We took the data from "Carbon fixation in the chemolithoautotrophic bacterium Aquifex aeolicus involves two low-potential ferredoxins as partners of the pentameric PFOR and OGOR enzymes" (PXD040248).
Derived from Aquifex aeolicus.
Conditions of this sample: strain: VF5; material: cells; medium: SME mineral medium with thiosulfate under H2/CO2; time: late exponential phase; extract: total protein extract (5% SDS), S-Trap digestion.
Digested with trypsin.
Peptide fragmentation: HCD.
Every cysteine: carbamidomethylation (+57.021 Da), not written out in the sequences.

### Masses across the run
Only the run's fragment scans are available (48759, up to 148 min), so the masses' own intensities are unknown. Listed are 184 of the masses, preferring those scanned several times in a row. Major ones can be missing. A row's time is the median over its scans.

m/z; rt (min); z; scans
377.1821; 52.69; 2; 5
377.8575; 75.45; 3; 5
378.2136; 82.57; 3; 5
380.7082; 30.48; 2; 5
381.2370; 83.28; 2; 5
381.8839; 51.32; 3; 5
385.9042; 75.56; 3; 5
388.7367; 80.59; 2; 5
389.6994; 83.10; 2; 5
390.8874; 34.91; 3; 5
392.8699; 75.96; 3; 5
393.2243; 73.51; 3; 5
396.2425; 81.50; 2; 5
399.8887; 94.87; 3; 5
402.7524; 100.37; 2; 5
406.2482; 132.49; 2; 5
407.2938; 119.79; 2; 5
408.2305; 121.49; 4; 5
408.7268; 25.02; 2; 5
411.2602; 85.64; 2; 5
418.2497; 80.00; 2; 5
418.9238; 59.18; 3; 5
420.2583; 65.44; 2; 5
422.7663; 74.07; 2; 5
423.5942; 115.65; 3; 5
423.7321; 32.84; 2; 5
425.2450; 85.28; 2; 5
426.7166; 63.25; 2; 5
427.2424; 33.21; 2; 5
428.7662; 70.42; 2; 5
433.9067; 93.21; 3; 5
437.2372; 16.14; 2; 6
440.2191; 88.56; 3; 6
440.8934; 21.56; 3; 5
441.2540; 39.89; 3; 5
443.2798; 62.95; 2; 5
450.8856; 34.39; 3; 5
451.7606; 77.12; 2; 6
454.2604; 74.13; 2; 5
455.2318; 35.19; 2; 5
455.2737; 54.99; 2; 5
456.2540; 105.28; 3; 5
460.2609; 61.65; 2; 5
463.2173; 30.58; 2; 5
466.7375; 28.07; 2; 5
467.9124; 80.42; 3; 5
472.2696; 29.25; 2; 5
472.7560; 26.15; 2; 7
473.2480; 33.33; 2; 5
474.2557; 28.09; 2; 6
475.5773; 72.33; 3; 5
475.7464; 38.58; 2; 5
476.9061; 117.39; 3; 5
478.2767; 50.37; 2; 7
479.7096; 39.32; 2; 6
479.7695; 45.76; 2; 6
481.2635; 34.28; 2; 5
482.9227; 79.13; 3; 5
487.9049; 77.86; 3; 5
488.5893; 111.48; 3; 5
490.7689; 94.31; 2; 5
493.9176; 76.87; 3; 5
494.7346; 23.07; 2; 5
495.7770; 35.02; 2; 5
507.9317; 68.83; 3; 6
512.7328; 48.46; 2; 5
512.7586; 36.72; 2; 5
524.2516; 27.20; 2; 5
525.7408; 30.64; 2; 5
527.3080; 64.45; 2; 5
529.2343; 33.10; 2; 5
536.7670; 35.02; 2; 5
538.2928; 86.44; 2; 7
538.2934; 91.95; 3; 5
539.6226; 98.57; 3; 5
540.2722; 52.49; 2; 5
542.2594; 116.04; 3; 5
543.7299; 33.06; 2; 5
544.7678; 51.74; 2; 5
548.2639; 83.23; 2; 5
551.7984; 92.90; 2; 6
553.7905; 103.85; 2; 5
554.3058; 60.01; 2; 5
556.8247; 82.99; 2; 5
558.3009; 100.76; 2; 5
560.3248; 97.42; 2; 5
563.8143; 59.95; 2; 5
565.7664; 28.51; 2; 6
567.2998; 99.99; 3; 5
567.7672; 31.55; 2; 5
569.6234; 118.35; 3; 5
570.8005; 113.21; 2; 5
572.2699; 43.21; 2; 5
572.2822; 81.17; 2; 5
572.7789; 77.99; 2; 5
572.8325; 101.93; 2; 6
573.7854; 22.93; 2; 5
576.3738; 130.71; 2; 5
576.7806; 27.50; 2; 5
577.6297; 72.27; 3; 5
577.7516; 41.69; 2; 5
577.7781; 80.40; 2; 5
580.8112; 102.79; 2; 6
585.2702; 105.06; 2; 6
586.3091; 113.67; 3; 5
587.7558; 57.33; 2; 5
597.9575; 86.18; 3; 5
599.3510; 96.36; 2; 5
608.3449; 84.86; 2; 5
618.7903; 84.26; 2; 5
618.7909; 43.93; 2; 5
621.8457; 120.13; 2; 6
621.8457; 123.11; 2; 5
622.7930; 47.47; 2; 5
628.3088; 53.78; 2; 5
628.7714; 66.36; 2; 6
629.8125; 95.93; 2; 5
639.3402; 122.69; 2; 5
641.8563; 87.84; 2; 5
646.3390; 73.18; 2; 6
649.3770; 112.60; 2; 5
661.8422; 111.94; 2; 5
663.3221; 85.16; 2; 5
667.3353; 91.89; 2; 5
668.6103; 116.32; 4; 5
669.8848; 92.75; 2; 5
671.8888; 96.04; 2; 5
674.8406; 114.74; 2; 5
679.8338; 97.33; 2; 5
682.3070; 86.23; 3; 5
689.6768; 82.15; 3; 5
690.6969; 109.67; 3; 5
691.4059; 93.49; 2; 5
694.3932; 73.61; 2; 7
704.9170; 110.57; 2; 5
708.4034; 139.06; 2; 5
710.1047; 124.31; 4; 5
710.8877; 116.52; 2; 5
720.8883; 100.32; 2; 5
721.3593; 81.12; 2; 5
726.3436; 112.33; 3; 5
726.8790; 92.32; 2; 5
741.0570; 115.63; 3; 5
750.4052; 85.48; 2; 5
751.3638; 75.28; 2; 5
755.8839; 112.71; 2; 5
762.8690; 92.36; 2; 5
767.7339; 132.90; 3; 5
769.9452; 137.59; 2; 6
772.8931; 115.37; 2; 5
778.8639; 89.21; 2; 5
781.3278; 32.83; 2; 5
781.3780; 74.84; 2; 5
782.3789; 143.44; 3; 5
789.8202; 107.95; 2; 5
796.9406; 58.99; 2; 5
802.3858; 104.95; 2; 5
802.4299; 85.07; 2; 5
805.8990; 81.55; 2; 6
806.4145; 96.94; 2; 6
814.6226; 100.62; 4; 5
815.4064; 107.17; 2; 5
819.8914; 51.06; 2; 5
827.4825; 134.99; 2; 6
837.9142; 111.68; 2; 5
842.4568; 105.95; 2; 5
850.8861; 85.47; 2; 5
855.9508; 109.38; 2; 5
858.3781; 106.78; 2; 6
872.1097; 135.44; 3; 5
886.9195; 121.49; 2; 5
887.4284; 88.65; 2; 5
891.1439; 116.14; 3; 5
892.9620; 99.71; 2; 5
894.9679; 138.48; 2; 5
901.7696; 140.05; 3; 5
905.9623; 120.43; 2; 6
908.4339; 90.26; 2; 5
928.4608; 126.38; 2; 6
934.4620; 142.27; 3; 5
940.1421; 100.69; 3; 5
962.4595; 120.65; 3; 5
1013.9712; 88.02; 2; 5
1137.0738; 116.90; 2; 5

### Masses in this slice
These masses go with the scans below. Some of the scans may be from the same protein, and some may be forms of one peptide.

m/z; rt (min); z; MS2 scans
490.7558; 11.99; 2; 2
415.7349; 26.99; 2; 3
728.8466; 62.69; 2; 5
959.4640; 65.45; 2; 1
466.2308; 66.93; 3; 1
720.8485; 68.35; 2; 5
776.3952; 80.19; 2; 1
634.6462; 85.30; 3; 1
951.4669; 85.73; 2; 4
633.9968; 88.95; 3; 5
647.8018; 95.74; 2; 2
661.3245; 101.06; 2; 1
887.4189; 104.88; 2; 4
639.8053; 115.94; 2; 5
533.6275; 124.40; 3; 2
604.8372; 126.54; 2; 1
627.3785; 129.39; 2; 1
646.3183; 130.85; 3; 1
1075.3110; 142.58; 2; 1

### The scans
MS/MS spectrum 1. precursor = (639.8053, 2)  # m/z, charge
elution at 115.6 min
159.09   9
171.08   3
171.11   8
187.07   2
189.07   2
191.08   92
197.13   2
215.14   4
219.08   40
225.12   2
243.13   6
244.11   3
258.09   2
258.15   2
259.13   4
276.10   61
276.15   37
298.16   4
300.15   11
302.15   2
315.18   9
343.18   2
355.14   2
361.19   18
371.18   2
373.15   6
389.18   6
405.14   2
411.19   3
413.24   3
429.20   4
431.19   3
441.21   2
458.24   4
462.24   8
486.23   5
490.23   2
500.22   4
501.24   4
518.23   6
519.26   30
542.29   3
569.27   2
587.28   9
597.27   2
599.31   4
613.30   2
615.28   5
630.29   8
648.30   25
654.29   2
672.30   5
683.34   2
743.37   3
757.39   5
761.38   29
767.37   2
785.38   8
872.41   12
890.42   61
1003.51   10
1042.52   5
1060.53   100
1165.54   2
Interpreted peaks: 159.09 [W immonium]; 171.11 [internal-GI]; 187.07 [internal-EG]; 189.07 [internal-MG]; 191.08 [a2]; 215.14 [internal-IE-CO]; 219.08 [b2]; 225.12 [internal-IE-H2O]; 243.13 [internal-IE]; 244.11 [internal-GW]; 258.09 [b3-H2O]; 258.15 [y2-H2O]; 259.13 [y2-NH3]; 276.10 [b3]; 276.15 [y2]; 300.15 [internal-GIE]; 302.15 [internal-MGI]; 315.18 [internal-WK]; 355.14 [internal-EGW-H2O]; 361.19 [a4]; 371.18 [b4-H2O]; 373.15 [internal-EGW]; 389.18 [b4]; 413.24 [internal-GIEI]; 429.20 [internal-EIEG]; 431.19 [internal-MGIE]; 462.24 [y3]; 486.23 [internal-IEGW]; 490.23 [a5]; 500.22 [b5-H2O]; 501.24 [y4-H2O]; 518.23 [b5]; 519.26 [y4]; 587.28 [y10-H2O(2+)]; 613.30 [b6-H2O]; 630.29 [y5-H2O]; 648.30 [y5]; 743.37 [y6-H2O]; 761.38 [y6]; 872.41 [y7-H2O]; 890.42 [y7]; 1003.51 [y8]; 1042.52 [y9-H2O]; 1060.53 [y9]
Call: SMGIEIEGWKE (near certain)
Source protein: Large ribosomal subunit protein uL11 (rplK, O67758)

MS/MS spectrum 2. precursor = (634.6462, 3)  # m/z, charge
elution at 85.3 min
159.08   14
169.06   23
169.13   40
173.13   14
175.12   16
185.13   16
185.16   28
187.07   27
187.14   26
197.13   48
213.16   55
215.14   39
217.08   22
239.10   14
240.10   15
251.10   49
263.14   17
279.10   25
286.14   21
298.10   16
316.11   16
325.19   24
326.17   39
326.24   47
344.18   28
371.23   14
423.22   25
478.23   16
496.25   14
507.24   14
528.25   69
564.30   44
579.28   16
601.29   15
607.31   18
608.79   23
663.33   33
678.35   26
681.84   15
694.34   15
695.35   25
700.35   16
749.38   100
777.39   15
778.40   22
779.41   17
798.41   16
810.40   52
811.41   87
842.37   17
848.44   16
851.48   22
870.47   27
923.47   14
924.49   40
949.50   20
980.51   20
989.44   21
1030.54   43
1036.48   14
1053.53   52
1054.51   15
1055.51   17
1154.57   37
Interpreted peaks: 159.08 [a2]; 169.06 [b2-H2O]; 187.07 [b2]; 298.10 [b3-H2O]; 316.11 [b3]; 478.23 [y4]; 678.35 [y6]; 749.38 [y7]; 848.44 [y8]; 949.50 [y9]; 1036.48 [b10-H2O]
Call: EGEPVQQGQTVATVEAMK (very likely)
Source protein: Pyruvate carboxylase c-terminal domain (pycA, O67484)
Probably mixed in: ITEIFGVESSGK (2+, m/z 633.83): 215.14 [b2]; 344.18 [b3]; 507.24 [y5]; 663.33 [y7]; 810.40 [y8]

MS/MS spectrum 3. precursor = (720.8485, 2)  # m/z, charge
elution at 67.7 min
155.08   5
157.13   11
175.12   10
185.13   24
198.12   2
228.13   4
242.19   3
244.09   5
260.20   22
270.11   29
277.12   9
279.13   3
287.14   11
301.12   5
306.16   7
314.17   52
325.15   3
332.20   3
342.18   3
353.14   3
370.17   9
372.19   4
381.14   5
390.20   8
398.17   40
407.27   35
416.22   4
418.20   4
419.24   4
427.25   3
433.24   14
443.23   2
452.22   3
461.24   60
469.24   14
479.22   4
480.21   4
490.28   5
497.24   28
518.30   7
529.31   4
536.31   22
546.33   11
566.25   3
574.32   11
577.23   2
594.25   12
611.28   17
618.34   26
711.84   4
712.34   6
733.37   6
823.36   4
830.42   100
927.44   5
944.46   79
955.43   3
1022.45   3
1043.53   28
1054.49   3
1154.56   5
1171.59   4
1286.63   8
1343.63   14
Interpreted peaks: 155.08 [b2]; 157.13 [internal-AI-CO]; 175.12 [y1]; 185.13 [internal-AI]; 228.13 [internal-QV]; 244.09 [internal-DQ]; 270.11 [b3]; 301.12 [internal-GDQ]; 306.16 [y2]; 342.18 [internal-QVN]; 370.17 [a4]; 381.14 [b4-NH3]; 398.17 [b4]; 419.24 [y3]; 469.24 [a5]; 479.22 [b5-H2O]; 480.21 [b5-NH3]; 490.28 [y4]; 497.24 [b5]; 594.25 [b6-NH3]; 611.28 [b6]; 618.34 [y5]; 711.84 [p-H2O(2+)]; 712.34 [p-H2O(2+)+i]; 733.37 [y6]; 823.36 [b8]; 830.42 [y7]; 927.44 [y8-NH3]; 944.46 [y8]; 1022.45 [b10]; 1043.53 [y9]; 1154.56 [y10-NH3]; 1171.59 [y10]; 1286.63 [y11]; 1343.63 [y12]
Call: PGDQVNPDQAIMR (near certain)
Source protein: Pyruvate carboxylase c-terminal domain (pycA, O67484)

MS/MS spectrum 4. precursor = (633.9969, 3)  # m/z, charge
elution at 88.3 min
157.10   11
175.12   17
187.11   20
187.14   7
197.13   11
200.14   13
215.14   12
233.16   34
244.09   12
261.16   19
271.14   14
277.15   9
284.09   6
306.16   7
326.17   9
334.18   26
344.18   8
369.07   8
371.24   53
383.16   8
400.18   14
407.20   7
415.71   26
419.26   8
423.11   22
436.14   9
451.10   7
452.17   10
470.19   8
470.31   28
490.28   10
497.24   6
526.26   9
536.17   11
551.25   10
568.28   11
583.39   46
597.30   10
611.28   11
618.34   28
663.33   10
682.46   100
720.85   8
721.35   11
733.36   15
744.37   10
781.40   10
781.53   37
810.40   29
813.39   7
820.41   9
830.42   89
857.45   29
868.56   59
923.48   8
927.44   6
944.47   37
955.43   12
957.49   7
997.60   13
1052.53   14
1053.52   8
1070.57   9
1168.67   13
Against scan 3, this peptide measures about 459.29 Da heavier. Shared peaks include that scan's y1, y2, y4, y5, y6, y7 and y8. Moved by the same mass: that scan's b4 to 857.45 (b8 here), b6 to 1070.57 (b10 here).
Interpreted peaks: 175.12 [y1]; 233.16 [a2]; 261.16 [b2]; 306.16 [y2]; 407.20 [y7-NH3(2+)]; 415.71 [y7(2+)]; 490.28 [y4]; 497.24 [internal-PGDQV]; 611.28 [internal-PGDQVN]; 618.34 [y5]; 720.85 [y13(2+)]; 721.35 [y13(2+)+i]; 733.36 [y6]; 813.39 [y7-NH3]; 820.41 [y15(2+)]; 830.42 [y7]; 857.45 [b8]; 927.44 [y8-NH3]; 944.47 [y8]; 1070.57 [b10]
Call: IFAKPGDQVNPDQAIMR (near certain)
Source protein: Pyruvate carboxylase c-terminal domain (pycA, O67484)
Probably mixed in: VGNESVVLVPVR (2+, m/z 634.37): 157.10 [b2]; 271.14 [b3]; 371.24 [y3]; 400.18 [b4]; 470.31 [y4]; 583.39 [y5]; 682.46 [y6]; 781.53 [y7]; 868.56 [y8]; 997.60 [y9]; 1168.67 [y11]

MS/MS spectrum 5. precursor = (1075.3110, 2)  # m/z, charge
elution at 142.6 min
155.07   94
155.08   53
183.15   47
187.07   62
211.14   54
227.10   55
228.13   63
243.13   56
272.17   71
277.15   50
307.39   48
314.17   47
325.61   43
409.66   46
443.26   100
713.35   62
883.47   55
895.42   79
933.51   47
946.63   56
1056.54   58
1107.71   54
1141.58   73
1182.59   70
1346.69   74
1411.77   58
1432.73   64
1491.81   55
Interpreted peaks: none made
Call: no peptide assigned

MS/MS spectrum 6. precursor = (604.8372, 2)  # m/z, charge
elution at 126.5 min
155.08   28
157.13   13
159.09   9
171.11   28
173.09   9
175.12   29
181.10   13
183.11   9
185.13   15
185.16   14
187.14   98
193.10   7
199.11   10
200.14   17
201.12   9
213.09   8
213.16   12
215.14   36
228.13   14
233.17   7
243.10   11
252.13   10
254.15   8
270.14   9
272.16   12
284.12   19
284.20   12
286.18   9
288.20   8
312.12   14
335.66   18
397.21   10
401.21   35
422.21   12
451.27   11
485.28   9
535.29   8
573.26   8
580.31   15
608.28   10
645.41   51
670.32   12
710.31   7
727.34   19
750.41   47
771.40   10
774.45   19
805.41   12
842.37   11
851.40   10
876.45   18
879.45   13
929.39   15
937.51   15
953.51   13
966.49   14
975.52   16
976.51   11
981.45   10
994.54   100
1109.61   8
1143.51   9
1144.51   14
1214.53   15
Interpreted peaks: 175.12 [y1]; 187.14 [a2]; 215.14 [b2]; 254.15 [b3-H2O]; 272.16 [b3]; 288.20 [y2]; 645.41 [y5]; 774.45 [y6]; 937.51 [y7]; 994.54 [y8]
Call: TLGYEPLFLR (near certain)
Source protein: Uncharacterized protein aq_2203 (aq_2203, O67944)

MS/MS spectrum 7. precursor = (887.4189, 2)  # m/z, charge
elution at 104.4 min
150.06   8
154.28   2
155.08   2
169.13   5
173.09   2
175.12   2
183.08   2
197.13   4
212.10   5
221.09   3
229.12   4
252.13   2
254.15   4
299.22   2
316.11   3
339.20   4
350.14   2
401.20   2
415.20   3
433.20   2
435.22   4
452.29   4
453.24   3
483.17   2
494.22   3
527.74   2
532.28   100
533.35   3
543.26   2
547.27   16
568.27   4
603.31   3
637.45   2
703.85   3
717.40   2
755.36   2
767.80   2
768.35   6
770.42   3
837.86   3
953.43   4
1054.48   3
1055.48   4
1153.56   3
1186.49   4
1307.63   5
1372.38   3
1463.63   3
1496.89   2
Interpreted peaks: 150.06 [y1]; 221.09 [y2]; 316.11 [b3]; 350.14 [y3]; 494.22 [b5-H2O]; 768.35 [b7]; 953.43 [b9]; 1054.48 [b10]; 1153.56 [b11]; 1307.63 [b13-H2O]
Call: EGEPVQQGQTVATVEAM (very likely)
Source protein: Pyruvate carboxylase c-terminal domain (pycA, O67484)

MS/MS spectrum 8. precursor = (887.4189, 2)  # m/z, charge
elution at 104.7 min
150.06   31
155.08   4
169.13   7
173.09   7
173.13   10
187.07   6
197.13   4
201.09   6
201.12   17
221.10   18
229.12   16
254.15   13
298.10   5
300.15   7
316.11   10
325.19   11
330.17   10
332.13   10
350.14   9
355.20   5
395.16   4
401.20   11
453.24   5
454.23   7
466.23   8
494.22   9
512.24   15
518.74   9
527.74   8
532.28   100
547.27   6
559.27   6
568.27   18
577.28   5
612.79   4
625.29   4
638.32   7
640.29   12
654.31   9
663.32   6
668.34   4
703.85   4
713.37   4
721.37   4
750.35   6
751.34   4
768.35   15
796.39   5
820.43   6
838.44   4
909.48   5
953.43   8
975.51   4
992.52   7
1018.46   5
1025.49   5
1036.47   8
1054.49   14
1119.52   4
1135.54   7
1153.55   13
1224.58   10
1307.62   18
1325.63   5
The same precursor as scan 7 and at about the same time. Recurring here: scan 7's b3, b7, b9, b10, b11, y1, y2 and y3.
Interpreted peaks: 150.06 [y1]; 187.07 [b2]; 221.10 [y2]; 298.10 [b3-H2O]; 300.15 [internal-VEA]; 316.11 [b3]; 325.19 [internal-PVQ]; 330.17 [internal-TVE]; 332.13 [y3-H2O]; 350.14 [y3]; 395.16 [b4-H2O]; 401.20 [internal-ATVE]; 453.24 [internal-PVQQ]; 454.23 [internal-EPVQ]; 494.22 [b5-H2O]; 512.24 [b5]; 638.32 [internal-PVQQGQ]; 640.29 [b6]; 750.35 [b7-H2O]; 768.35 [b7]; 953.43 [b9]; 1036.47 [b10-H2O]; 1054.49 [b10]; 1135.54 [b11-H2O]; 1153.55 [b11]; 1224.58 [b12]; 1307.62 [b13-H2O]; 1325.63 [b13]
Call: EGEPVQQGQTVATVEAM (near certain)
Source protein: Pyruvate carboxylase c-terminal domain (pycA, O67484)

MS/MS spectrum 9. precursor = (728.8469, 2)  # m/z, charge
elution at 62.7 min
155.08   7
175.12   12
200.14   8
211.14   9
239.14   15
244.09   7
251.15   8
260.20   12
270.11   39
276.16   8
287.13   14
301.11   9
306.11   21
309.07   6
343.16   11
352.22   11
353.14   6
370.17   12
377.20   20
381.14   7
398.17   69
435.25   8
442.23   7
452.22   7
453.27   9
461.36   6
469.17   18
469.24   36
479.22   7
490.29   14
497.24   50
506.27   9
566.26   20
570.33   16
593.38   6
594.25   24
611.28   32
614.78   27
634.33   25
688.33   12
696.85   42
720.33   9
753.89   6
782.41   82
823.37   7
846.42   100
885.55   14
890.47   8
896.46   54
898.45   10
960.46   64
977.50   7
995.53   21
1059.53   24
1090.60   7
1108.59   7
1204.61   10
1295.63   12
Against scan 3, the neutral mass is about 16.00 Da heavier. The peaks in common include scan 3's b2, b3, b4, b5, b6, b8 and y1. Moved by the same mass: scan 3's y4 to 506.27, y5 to 634.33, y7 to 846.42, y8 to 960.46, y9 to 1059.53.
Interpreted peaks: 155.08 [b2]; 175.12 [y1]; 244.09 [internal-DQ]; 270.11 [b3]; 301.11 [internal-GDQ]; 343.16 [internal-DQV]; 370.17 [a4]; 381.14 [b4-NH3]; 398.17 [b4]; 469.24 [a5]; 479.22 [b5-H2O]; 497.24 [b5]; 506.27 [y4]; 570.33 [y5-CH4SO]; 594.25 [b6-NH3]; 611.28 [b6]; 634.33 [y5]; 696.85 [p-CH4SO(2+)]; 720.33 [p-NH3(2+)]; 782.41 [y7-CH4SO]; 823.37 [b8]; 846.42 [y7]; 896.46 [y8-CH4SO]; 960.46 [y8]; 995.53 [y9-CH4SO]; 1059.53 [y9]; 1295.63 [y12-CH4SO]
Call: PGDQVNPDQAIM(+15.99)R (near certain)
Source protein: Pyruvate carboxylase c-terminal domain (pycA, O67484)

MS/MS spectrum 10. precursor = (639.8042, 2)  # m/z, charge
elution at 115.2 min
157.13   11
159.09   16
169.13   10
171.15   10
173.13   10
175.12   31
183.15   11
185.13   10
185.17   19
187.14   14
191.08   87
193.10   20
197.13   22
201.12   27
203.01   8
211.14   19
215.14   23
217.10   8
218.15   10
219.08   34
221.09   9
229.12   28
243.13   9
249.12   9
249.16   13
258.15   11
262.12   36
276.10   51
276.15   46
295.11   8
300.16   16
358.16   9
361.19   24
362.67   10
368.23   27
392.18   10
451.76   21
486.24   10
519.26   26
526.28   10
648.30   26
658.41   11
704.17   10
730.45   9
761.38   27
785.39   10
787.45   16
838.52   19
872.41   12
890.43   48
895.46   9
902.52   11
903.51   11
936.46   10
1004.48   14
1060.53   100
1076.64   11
The same precursor as scan 1 and at about the same time. Recurring here: scan 1's b2, b3, y2, y4, y5, y6, y7 and y9.
Interpreted peaks: 159.09 [W immonium]; 191.08 [a2]; 215.14 [internal-IE-CO]; 219.08 [b2]; 243.13 [internal-IE]; 258.15 [y2-H2O]; 276.10 [b3]; 276.15 [y2]; 300.16 [internal-GIE]; 486.24 [internal-IEGW]; 519.26 [y4]; 648.30 [y5]; 761.38 [y6]; 872.41 [y7-H2O]; 890.43 [y7]; 1060.53 [y9]
Call: SMGIEIEGWKE (near certain)
Source protein: Large ribosomal subunit protein uL11 (rplK, O67758)

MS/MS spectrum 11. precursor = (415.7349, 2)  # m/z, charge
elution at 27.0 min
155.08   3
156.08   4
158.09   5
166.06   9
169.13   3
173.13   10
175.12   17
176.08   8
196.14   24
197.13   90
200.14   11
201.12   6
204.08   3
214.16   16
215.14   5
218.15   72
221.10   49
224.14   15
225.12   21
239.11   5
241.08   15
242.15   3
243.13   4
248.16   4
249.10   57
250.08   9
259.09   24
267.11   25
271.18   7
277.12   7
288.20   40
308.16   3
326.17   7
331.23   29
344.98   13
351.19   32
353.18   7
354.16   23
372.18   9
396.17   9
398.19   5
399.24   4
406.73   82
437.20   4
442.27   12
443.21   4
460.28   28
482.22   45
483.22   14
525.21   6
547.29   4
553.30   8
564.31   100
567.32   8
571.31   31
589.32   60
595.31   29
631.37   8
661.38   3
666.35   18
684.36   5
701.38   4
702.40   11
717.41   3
Interpreted peaks: 200.14 [y2-H2O]; 201.12 [y2-NH3]; 214.16 [a2]; 215.14 [internal-LE-CO]; 218.15 [y2]; 224.14 [b2-H2O]; 225.12 [b2-NH3]; 241.08 [internal-EE-H2O]; 242.15 [b2]; 243.13 [internal-LE]; 259.09 [internal-EE]; 331.23 [y3]; 353.18 [b3-H2O]; 354.16 [b3-NH3]; 372.18 [internal-LEE]; 406.73 [p-H2O(2+)]; 442.27 [y4-H2O]; 443.21 [internal-EEIA]; 460.28 [y4]; 482.22 [b4-H2O]; 571.31 [y5-H2O]; 589.32 [y5]; 595.31 [b5-H2O]; 666.35 [b6-H2O]; 684.36 [b6]; 702.40 [y6]
Call: QLEEIAK (near certain)
Source protein: Large ribosomal subunit protein uL11 (rplK, O67758)

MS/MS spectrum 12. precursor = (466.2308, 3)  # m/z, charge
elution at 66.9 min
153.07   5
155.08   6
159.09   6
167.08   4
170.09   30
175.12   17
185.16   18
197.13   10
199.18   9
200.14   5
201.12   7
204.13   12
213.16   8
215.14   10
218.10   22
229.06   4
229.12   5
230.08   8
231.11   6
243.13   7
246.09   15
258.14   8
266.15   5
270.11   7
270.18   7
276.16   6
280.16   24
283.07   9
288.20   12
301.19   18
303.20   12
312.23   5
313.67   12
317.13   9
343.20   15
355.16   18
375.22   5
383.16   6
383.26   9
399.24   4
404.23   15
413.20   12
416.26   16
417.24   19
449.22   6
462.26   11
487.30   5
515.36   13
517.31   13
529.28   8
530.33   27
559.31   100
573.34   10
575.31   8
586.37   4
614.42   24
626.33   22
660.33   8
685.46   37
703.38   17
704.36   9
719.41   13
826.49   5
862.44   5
Interpreted peaks: 155.08 [b2-H2O]; 204.13 [y2]; 301.19 [y3]; 313.67 [y6(2+)]; 529.28 [y5]; 626.33 [y6]
Call: ATEPGDVTPPMPGK (very likely)
Source protein: Pyruvate carboxylase c-terminal domain (pycA, O67484)
Probably mixed in: NMAVVIVGK (2+, m/z 465.78): 246.09 [b2]; 303.20 [y3]; 317.13 [b3]; 515.36 [y5]; 614.42 [y6]; 685.46 [y7]

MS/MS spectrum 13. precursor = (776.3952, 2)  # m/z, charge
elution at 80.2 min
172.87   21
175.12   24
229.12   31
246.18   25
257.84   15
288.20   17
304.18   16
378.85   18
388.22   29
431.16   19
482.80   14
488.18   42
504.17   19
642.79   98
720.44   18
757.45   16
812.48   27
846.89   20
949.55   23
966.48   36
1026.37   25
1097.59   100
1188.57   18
Interpreted peaks: 246.18 [y2]; 504.17 [b4]; 812.48 [y8]; 949.55 [y9]
Call: MENEVHAPIDGIVK (likely)
Source protein: Pyruvate carboxylase c-terminal domain (pycA, O67484), if the peptide is right

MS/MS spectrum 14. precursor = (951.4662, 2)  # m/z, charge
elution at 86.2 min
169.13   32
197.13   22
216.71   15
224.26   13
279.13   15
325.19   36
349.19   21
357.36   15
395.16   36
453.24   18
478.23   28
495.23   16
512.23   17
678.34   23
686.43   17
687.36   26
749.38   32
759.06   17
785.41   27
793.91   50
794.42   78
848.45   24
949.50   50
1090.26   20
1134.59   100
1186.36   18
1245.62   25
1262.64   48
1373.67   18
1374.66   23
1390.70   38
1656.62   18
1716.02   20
The same neutral mass as scan 2, in a different charge state. Shared peaks include that scan's y4, y6, y7, y8 and y9.
Interpreted peaks: 169.13 [internal-PV-CO]; 197.13 [internal-PV]; 325.19 [internal-PVQ]; 349.19 [y3]; 395.16 [b4-H2O]; 453.24 [internal-PVQQ]; 478.23 [y4]; 512.23 [b5]; 678.34 [y6]; 749.38 [y7]; 785.41 [y15-NH3(2+)]; 793.91 [y15(2+)]; 794.42 [y15(2+)+i]; 848.45 [y8]; 949.50 [y9]; 1134.59 [y11]; 1245.62 [y12-NH3]; 1262.64 [y12]; 1373.67 [y13-NH3]; 1390.70 [y13]
Call: EGEPVQQGQTVATVEAMK (near certain)
Source protein: Pyruvate carboxylase c-terminal domain (pycA, O67484)

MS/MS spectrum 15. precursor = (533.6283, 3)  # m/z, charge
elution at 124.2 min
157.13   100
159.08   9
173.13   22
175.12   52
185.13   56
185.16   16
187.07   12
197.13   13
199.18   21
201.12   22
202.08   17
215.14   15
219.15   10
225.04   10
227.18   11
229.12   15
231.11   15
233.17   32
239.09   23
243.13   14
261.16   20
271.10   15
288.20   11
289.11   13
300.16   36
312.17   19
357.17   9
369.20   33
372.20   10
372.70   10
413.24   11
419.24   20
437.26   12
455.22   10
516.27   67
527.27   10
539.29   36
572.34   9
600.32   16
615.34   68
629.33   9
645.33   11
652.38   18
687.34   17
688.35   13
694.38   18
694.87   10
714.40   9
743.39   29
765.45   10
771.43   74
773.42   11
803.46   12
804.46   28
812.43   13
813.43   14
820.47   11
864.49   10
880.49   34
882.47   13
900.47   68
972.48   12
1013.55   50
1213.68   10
Interpreted peaks: 157.13 [a2]; 159.08 [internal-AS]; 173.13 [internal-SL-CO]; 175.12 [y1]; 185.13 [b2]; 187.07 [internal-EG]; 199.18 [internal-LL-CO]; 201.12 [internal-SL]; 202.08 [internal-SN]; 215.14 [internal-LE-CO]; 227.18 [internal-LL]; 243.13 [internal-LE]; 271.10 [internal-SNS-H2O]; 289.11 [internal-SNS]; 300.16 [internal-LEG]; 369.20 [y3]; 413.24 [internal-LLEG]; 455.22 [b5-H2O]; 516.27 [y4]; 615.34 [y5]; 714.40 [y6]; 743.39 [y14(2+)]; 771.43 [y7]; 900.47 [y8]; 1013.55 [y9]; 1213.68 [y11]
Call: LASNSLLEGVVFGHR (near certain)
Source protein: L-aspartate oxidase (nadB, O66973)

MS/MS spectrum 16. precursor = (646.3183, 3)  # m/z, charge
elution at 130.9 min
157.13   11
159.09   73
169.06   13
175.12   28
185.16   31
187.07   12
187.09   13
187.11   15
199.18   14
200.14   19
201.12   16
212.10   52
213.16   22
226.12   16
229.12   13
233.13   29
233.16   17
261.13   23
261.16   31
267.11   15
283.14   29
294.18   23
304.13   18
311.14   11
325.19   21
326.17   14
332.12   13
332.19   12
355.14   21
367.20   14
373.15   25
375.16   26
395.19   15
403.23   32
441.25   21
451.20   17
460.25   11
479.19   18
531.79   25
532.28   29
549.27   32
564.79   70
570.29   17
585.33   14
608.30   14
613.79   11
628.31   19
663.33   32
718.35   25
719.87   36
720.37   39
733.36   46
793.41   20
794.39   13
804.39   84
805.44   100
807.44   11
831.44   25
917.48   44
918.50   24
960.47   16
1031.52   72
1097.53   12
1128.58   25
Interpreted peaks: 159.09 [W immonium]; 169.06 [b2-H2O]; 187.07 [b2]; 261.16 [y2]; 332.12 [b3-H2O]; 332.19 [y3]; 403.23 [y4]; 479.19 [b4-H2O]; 549.27 [y9(2+)]; 613.79 [y10(2+)]; 663.33 [y11(2+)]; 718.35 [y6]; 719.87 [y12(2+)]; 720.37 [y12(2+)+i]; 793.41 [y13(2+)]; 831.44 [y7]; 960.47 [y8]; 1097.53 [y9]
Call: EGYFLVEHELWEAANK at M+2 (near certain)
Source protein: Amidohydrolase 3 domain-containing protein (aq_1412, O67410)

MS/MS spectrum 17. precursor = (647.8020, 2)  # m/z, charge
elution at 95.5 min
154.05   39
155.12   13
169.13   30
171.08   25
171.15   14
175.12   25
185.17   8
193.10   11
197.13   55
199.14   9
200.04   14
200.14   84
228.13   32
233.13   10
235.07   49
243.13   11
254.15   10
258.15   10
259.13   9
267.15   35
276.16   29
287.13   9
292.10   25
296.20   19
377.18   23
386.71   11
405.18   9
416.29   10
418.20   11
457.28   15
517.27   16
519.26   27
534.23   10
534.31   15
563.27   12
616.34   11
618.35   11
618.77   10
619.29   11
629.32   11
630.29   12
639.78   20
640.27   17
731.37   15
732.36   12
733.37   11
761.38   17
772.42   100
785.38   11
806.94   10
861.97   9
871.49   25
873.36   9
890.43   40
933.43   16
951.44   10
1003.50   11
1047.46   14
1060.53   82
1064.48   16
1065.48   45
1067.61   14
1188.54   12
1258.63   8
Against scan 1, the neutral mass is about 15.99 Da heavier. Recurring here: scan 1's y2, y4, y6, y7, y8 and y9. Moved by the same mass: that scan's b2 to 235.07, b3 to 292.10, b4 to 405.18, b5 to 534.23.
Interpreted peaks: 171.08 [b2-CH4SO]; 235.07 [b2]; 258.15 [y2-H2O]; 259.13 [y2-NH3]; 276.16 [y2]; 292.10 [b3]; 377.18 [a4]; 405.18 [b4]; 519.26 [y4]; 534.23 [b5]; 630.29 [y5-H2O]; 761.38 [y6]; 890.43 [y7]; 1003.50 [y8]; 1060.53 [y9]
Call: SM(+15.99)GIEIEGWKE (near certain)
Source protein: Large ribosomal subunit protein uL11 (rplK, O67758)

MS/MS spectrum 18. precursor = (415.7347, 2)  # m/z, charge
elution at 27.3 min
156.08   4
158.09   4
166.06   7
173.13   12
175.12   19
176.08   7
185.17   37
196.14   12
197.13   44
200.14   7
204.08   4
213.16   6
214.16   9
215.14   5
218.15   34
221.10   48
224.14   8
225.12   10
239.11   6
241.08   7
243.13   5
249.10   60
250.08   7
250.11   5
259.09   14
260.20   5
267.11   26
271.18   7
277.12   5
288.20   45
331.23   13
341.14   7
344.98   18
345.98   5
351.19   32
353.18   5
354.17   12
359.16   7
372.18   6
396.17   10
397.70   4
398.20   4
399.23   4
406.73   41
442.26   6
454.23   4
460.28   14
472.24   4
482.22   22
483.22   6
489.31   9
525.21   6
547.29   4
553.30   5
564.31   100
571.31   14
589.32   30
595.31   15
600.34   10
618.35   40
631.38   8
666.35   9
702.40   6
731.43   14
Same precursor as scan 11 and at about the same time. Recurring here: scan 11's y2, y3, y4, y5 and y6.
Interpreted peaks: 200.14 [y2-H2O]; 214.16 [a2]; 218.15 [y2]; 224.14 [b2-H2O]; 225.12 [b2-NH3]; 331.23 [y3]; 353.18 [b3-H2O]; 354.17 [b3-NH3]; 372.18 [internal-LEE]; 406.73 [p-H2O(2+)]; 442.26 [y4-H2O]; 460.28 [y4]; 482.22 [b4-H2O]; 571.31 [y5-H2O]; 589.32 [y5]; 595.31 [b5-H2O]; 666.35 [b6-H2O]; 702.40 [y6]
Call: QLEEIAK (near certain)
Source protein: Large ribosomal subunit protein uL11 (rplK, O67758)

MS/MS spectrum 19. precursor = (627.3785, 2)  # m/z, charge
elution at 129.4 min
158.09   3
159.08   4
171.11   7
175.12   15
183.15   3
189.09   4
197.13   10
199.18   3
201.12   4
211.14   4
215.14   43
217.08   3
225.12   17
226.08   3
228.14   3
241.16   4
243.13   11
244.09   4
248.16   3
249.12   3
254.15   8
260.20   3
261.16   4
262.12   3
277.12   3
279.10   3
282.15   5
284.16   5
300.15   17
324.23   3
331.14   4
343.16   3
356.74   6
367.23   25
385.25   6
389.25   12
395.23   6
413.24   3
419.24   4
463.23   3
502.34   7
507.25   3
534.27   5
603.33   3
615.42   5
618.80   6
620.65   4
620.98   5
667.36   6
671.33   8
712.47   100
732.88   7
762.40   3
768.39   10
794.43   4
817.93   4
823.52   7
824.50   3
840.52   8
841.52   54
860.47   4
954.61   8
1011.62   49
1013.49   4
Interpreted peaks: 158.09 [y1-NH3]; 171.11 [internal-LG]; 175.12 [y1]; 183.15 [internal-PL-CO]; 211.14 [internal-PL]; 215.14 [a2]; 225.12 [b2-H2O]; 243.13 [b2]; 282.15 [b3-H2O]; 300.15 [b3]; 324.23 [internal-PLI]; 356.74 [y6(2+)]; 385.25 [a4]; 389.25 [y3]; 395.23 [b4-H2O]; 413.24 [b4]; 502.34 [y4]; 615.42 [y5]; 712.47 [y6]; 841.52 [y7]; 1011.62 [y9]
Call: ELGIEPLILTR (near certain)
Source protein: L-aspartate oxidase (nadB, O66973)

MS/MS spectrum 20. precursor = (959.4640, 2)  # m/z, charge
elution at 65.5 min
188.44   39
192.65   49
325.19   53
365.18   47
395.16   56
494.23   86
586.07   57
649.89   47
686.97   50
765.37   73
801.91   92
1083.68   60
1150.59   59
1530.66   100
Relative to scan 14, the neutral mass is about 16.00 Da heavier. Shifted by that mass, divided by the ion's charge: scan 14's y3 to 365.18, y4 to 494.23, y7 to 765.37, y11 to 1150.59, y15(2+) to 801.91.
Interpreted peaks: 325.19 [internal-PVQ]; 365.18 [y3]; 395.16 [b4-H2O]; 494.23 [y4]; 765.37 [y7]; 801.91 [y15(2+)]; 1150.59 [y11]
Call: EGEPVQQGQTVATVEAM(+15.99)K (very likely)
Source protein: Pyruvate carboxylase c-terminal domain (pycA, O67484)

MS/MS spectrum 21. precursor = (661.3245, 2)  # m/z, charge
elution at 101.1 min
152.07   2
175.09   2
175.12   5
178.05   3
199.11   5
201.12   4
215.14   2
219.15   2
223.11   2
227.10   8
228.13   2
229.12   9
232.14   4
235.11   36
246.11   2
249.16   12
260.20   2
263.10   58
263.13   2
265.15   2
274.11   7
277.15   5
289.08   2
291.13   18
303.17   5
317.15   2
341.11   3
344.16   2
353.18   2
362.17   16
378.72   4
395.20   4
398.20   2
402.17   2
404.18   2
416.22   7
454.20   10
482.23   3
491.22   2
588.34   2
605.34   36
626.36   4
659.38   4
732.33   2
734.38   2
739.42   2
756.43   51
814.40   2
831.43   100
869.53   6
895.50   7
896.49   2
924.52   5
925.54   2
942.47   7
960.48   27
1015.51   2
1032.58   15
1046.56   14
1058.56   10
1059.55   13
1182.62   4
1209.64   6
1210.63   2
Interpreted peaks: 175.12 [y1]; 199.11 [internal-EP-CO]; 201.12 [internal-VE-CO]; 227.10 [internal-EP]; 229.12 [internal-VE]; 232.14 [y2]; 235.11 [a2]; 249.16 [internal-IY-CO]; 263.10 [b2]; 277.15 [internal-IY]; 303.17 [y5(2+)]; 344.16 [b3-H2O]; 362.17 [b3]; 395.20 [y3]; 416.22 [y7(2+)]; 491.22 [b4]; 605.34 [y5]; 734.38 [y6]; 814.40 [y7-NH3]; 831.43 [y7]; 942.47 [y8-H2O]; 960.48 [y8]; 1059.55 [y9]
Call: DFVEPEPIYGR (near certain)
Source protein: Uncharacterized protein (aq_121, O66521)

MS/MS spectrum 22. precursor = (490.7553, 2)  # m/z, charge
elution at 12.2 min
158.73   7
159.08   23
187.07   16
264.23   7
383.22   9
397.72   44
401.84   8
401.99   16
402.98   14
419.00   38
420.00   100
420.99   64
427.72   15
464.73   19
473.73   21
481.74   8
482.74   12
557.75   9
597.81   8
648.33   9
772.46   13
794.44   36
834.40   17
Interpreted peaks: none made
Call: no peptide assigned

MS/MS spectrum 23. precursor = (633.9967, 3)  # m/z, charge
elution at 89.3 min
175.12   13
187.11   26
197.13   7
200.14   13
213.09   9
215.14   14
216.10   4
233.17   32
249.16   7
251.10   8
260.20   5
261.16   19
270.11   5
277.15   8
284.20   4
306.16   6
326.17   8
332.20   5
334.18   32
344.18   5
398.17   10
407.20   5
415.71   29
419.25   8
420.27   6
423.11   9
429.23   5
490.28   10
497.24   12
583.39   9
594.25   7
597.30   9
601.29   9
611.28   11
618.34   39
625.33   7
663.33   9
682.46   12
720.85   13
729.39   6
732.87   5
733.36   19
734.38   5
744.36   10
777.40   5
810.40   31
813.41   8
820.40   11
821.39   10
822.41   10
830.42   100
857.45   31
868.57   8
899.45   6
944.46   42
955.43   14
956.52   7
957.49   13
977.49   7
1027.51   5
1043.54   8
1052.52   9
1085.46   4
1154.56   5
Same precursor as scan 4. Recurring here: scan 4's y4, y5, y6, y7, y7(2+), y8, y13(2+) and y15(2+).
Interpreted peaks: 175.12 [y1]; 200.14 [internal-AK]; 213.09 [internal-PD]; 233.17 [a2]; 261.16 [b2]; 270.11 [internal-PGD]; 306.16 [y2]; 332.20 [b3]; 398.17 [internal-PGDQ]; 407.20 [y7-NH3(2+)]; 415.71 [y7(2+)]; 419.25 [y3]; 429.23 [b8(2+)]; 490.28 [y4]; 497.24 [internal-PGDQV]; 611.28 [internal-PGDQVN]; 618.34 [y5]; 720.85 [y13(2+)]; 729.39 [b7]; 732.87 [b14-NH3(2+)]; 733.36 [y6]; 820.40 [y15(2+)]; 830.42 [y7]; 857.45 [b8]; 944.46 [y8]; 956.52 [b9]; 1043.54 [y9]; 1154.56 [y10-NH3]
Call: IFAKPGDQVNPDQAIMR (near certain)
Source protein: Pyruvate carboxylase c-terminal domain (pycA, O67484)

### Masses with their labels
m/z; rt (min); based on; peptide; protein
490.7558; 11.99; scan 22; unlabelled; -
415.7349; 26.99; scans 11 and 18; QLEEIAK; rplK
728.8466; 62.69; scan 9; PGDQVNPDQAIM(+15.99)R; pycA
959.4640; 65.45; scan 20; EGEPVQQGQTVATVEAM(+15.99)K; pycA
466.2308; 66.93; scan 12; ATEPGDVTPPMPGK; pycA
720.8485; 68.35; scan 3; PGDQVNPDQAIMR; pycA
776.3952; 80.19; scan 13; MENEVHAPIDGIVK (uncertain); pycA, if the peptide is right
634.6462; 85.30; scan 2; EGEPVQQGQTVATVEAMK; pycA
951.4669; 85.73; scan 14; EGEPVQQGQTVATVEAMK; pycA
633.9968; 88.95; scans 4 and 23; IFAKPGDQVNPDQAIMR; pycA
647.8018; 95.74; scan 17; SM(+15.99)GIEIEGWKE; rplK
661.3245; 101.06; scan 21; DFVEPEPIYGR; Uncharacterized protein (O66521)
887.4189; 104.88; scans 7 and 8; EGEPVQQGQTVATVEAM; pycA
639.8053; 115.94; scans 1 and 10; SMGIEIEGWKE; rplK
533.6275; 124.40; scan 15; LASNSLLEGVVFGHR; nadB
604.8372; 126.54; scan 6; TLGYEPLFLR; aq_2203
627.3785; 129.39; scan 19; ELGIEPLILTR; nadB
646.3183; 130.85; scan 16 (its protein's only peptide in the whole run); EGYFLVEHELWEAANK at M+2; Amidohydrolase 3 domain-containing protein (O67410) (rests on one peptide)
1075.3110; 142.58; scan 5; unlabelled; -

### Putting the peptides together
- Scans 1, 10, 11, 17 and 18: 2 peptides of Large ribosomal subunit protein uL11 (rplK, O67758). These scans cover residues 105-111 and 135-145 of its 145 residues.
- Scans 2, 3, 4, 7, 8, 9, 12, 14, 20 and 23: 5 peptides of Pyruvate carboxylase c-terminal domain (pycA, O67484). These scans cover residues 574-587, 595-612 and 628-644 of its 655 residues. Scan 13 may belong here too.
- Scans 15 and 19: 2 peptides of L-aspartate oxidase (nadB, O66973). These scans cover residues 37-47 and 368-382 of its 510 residues.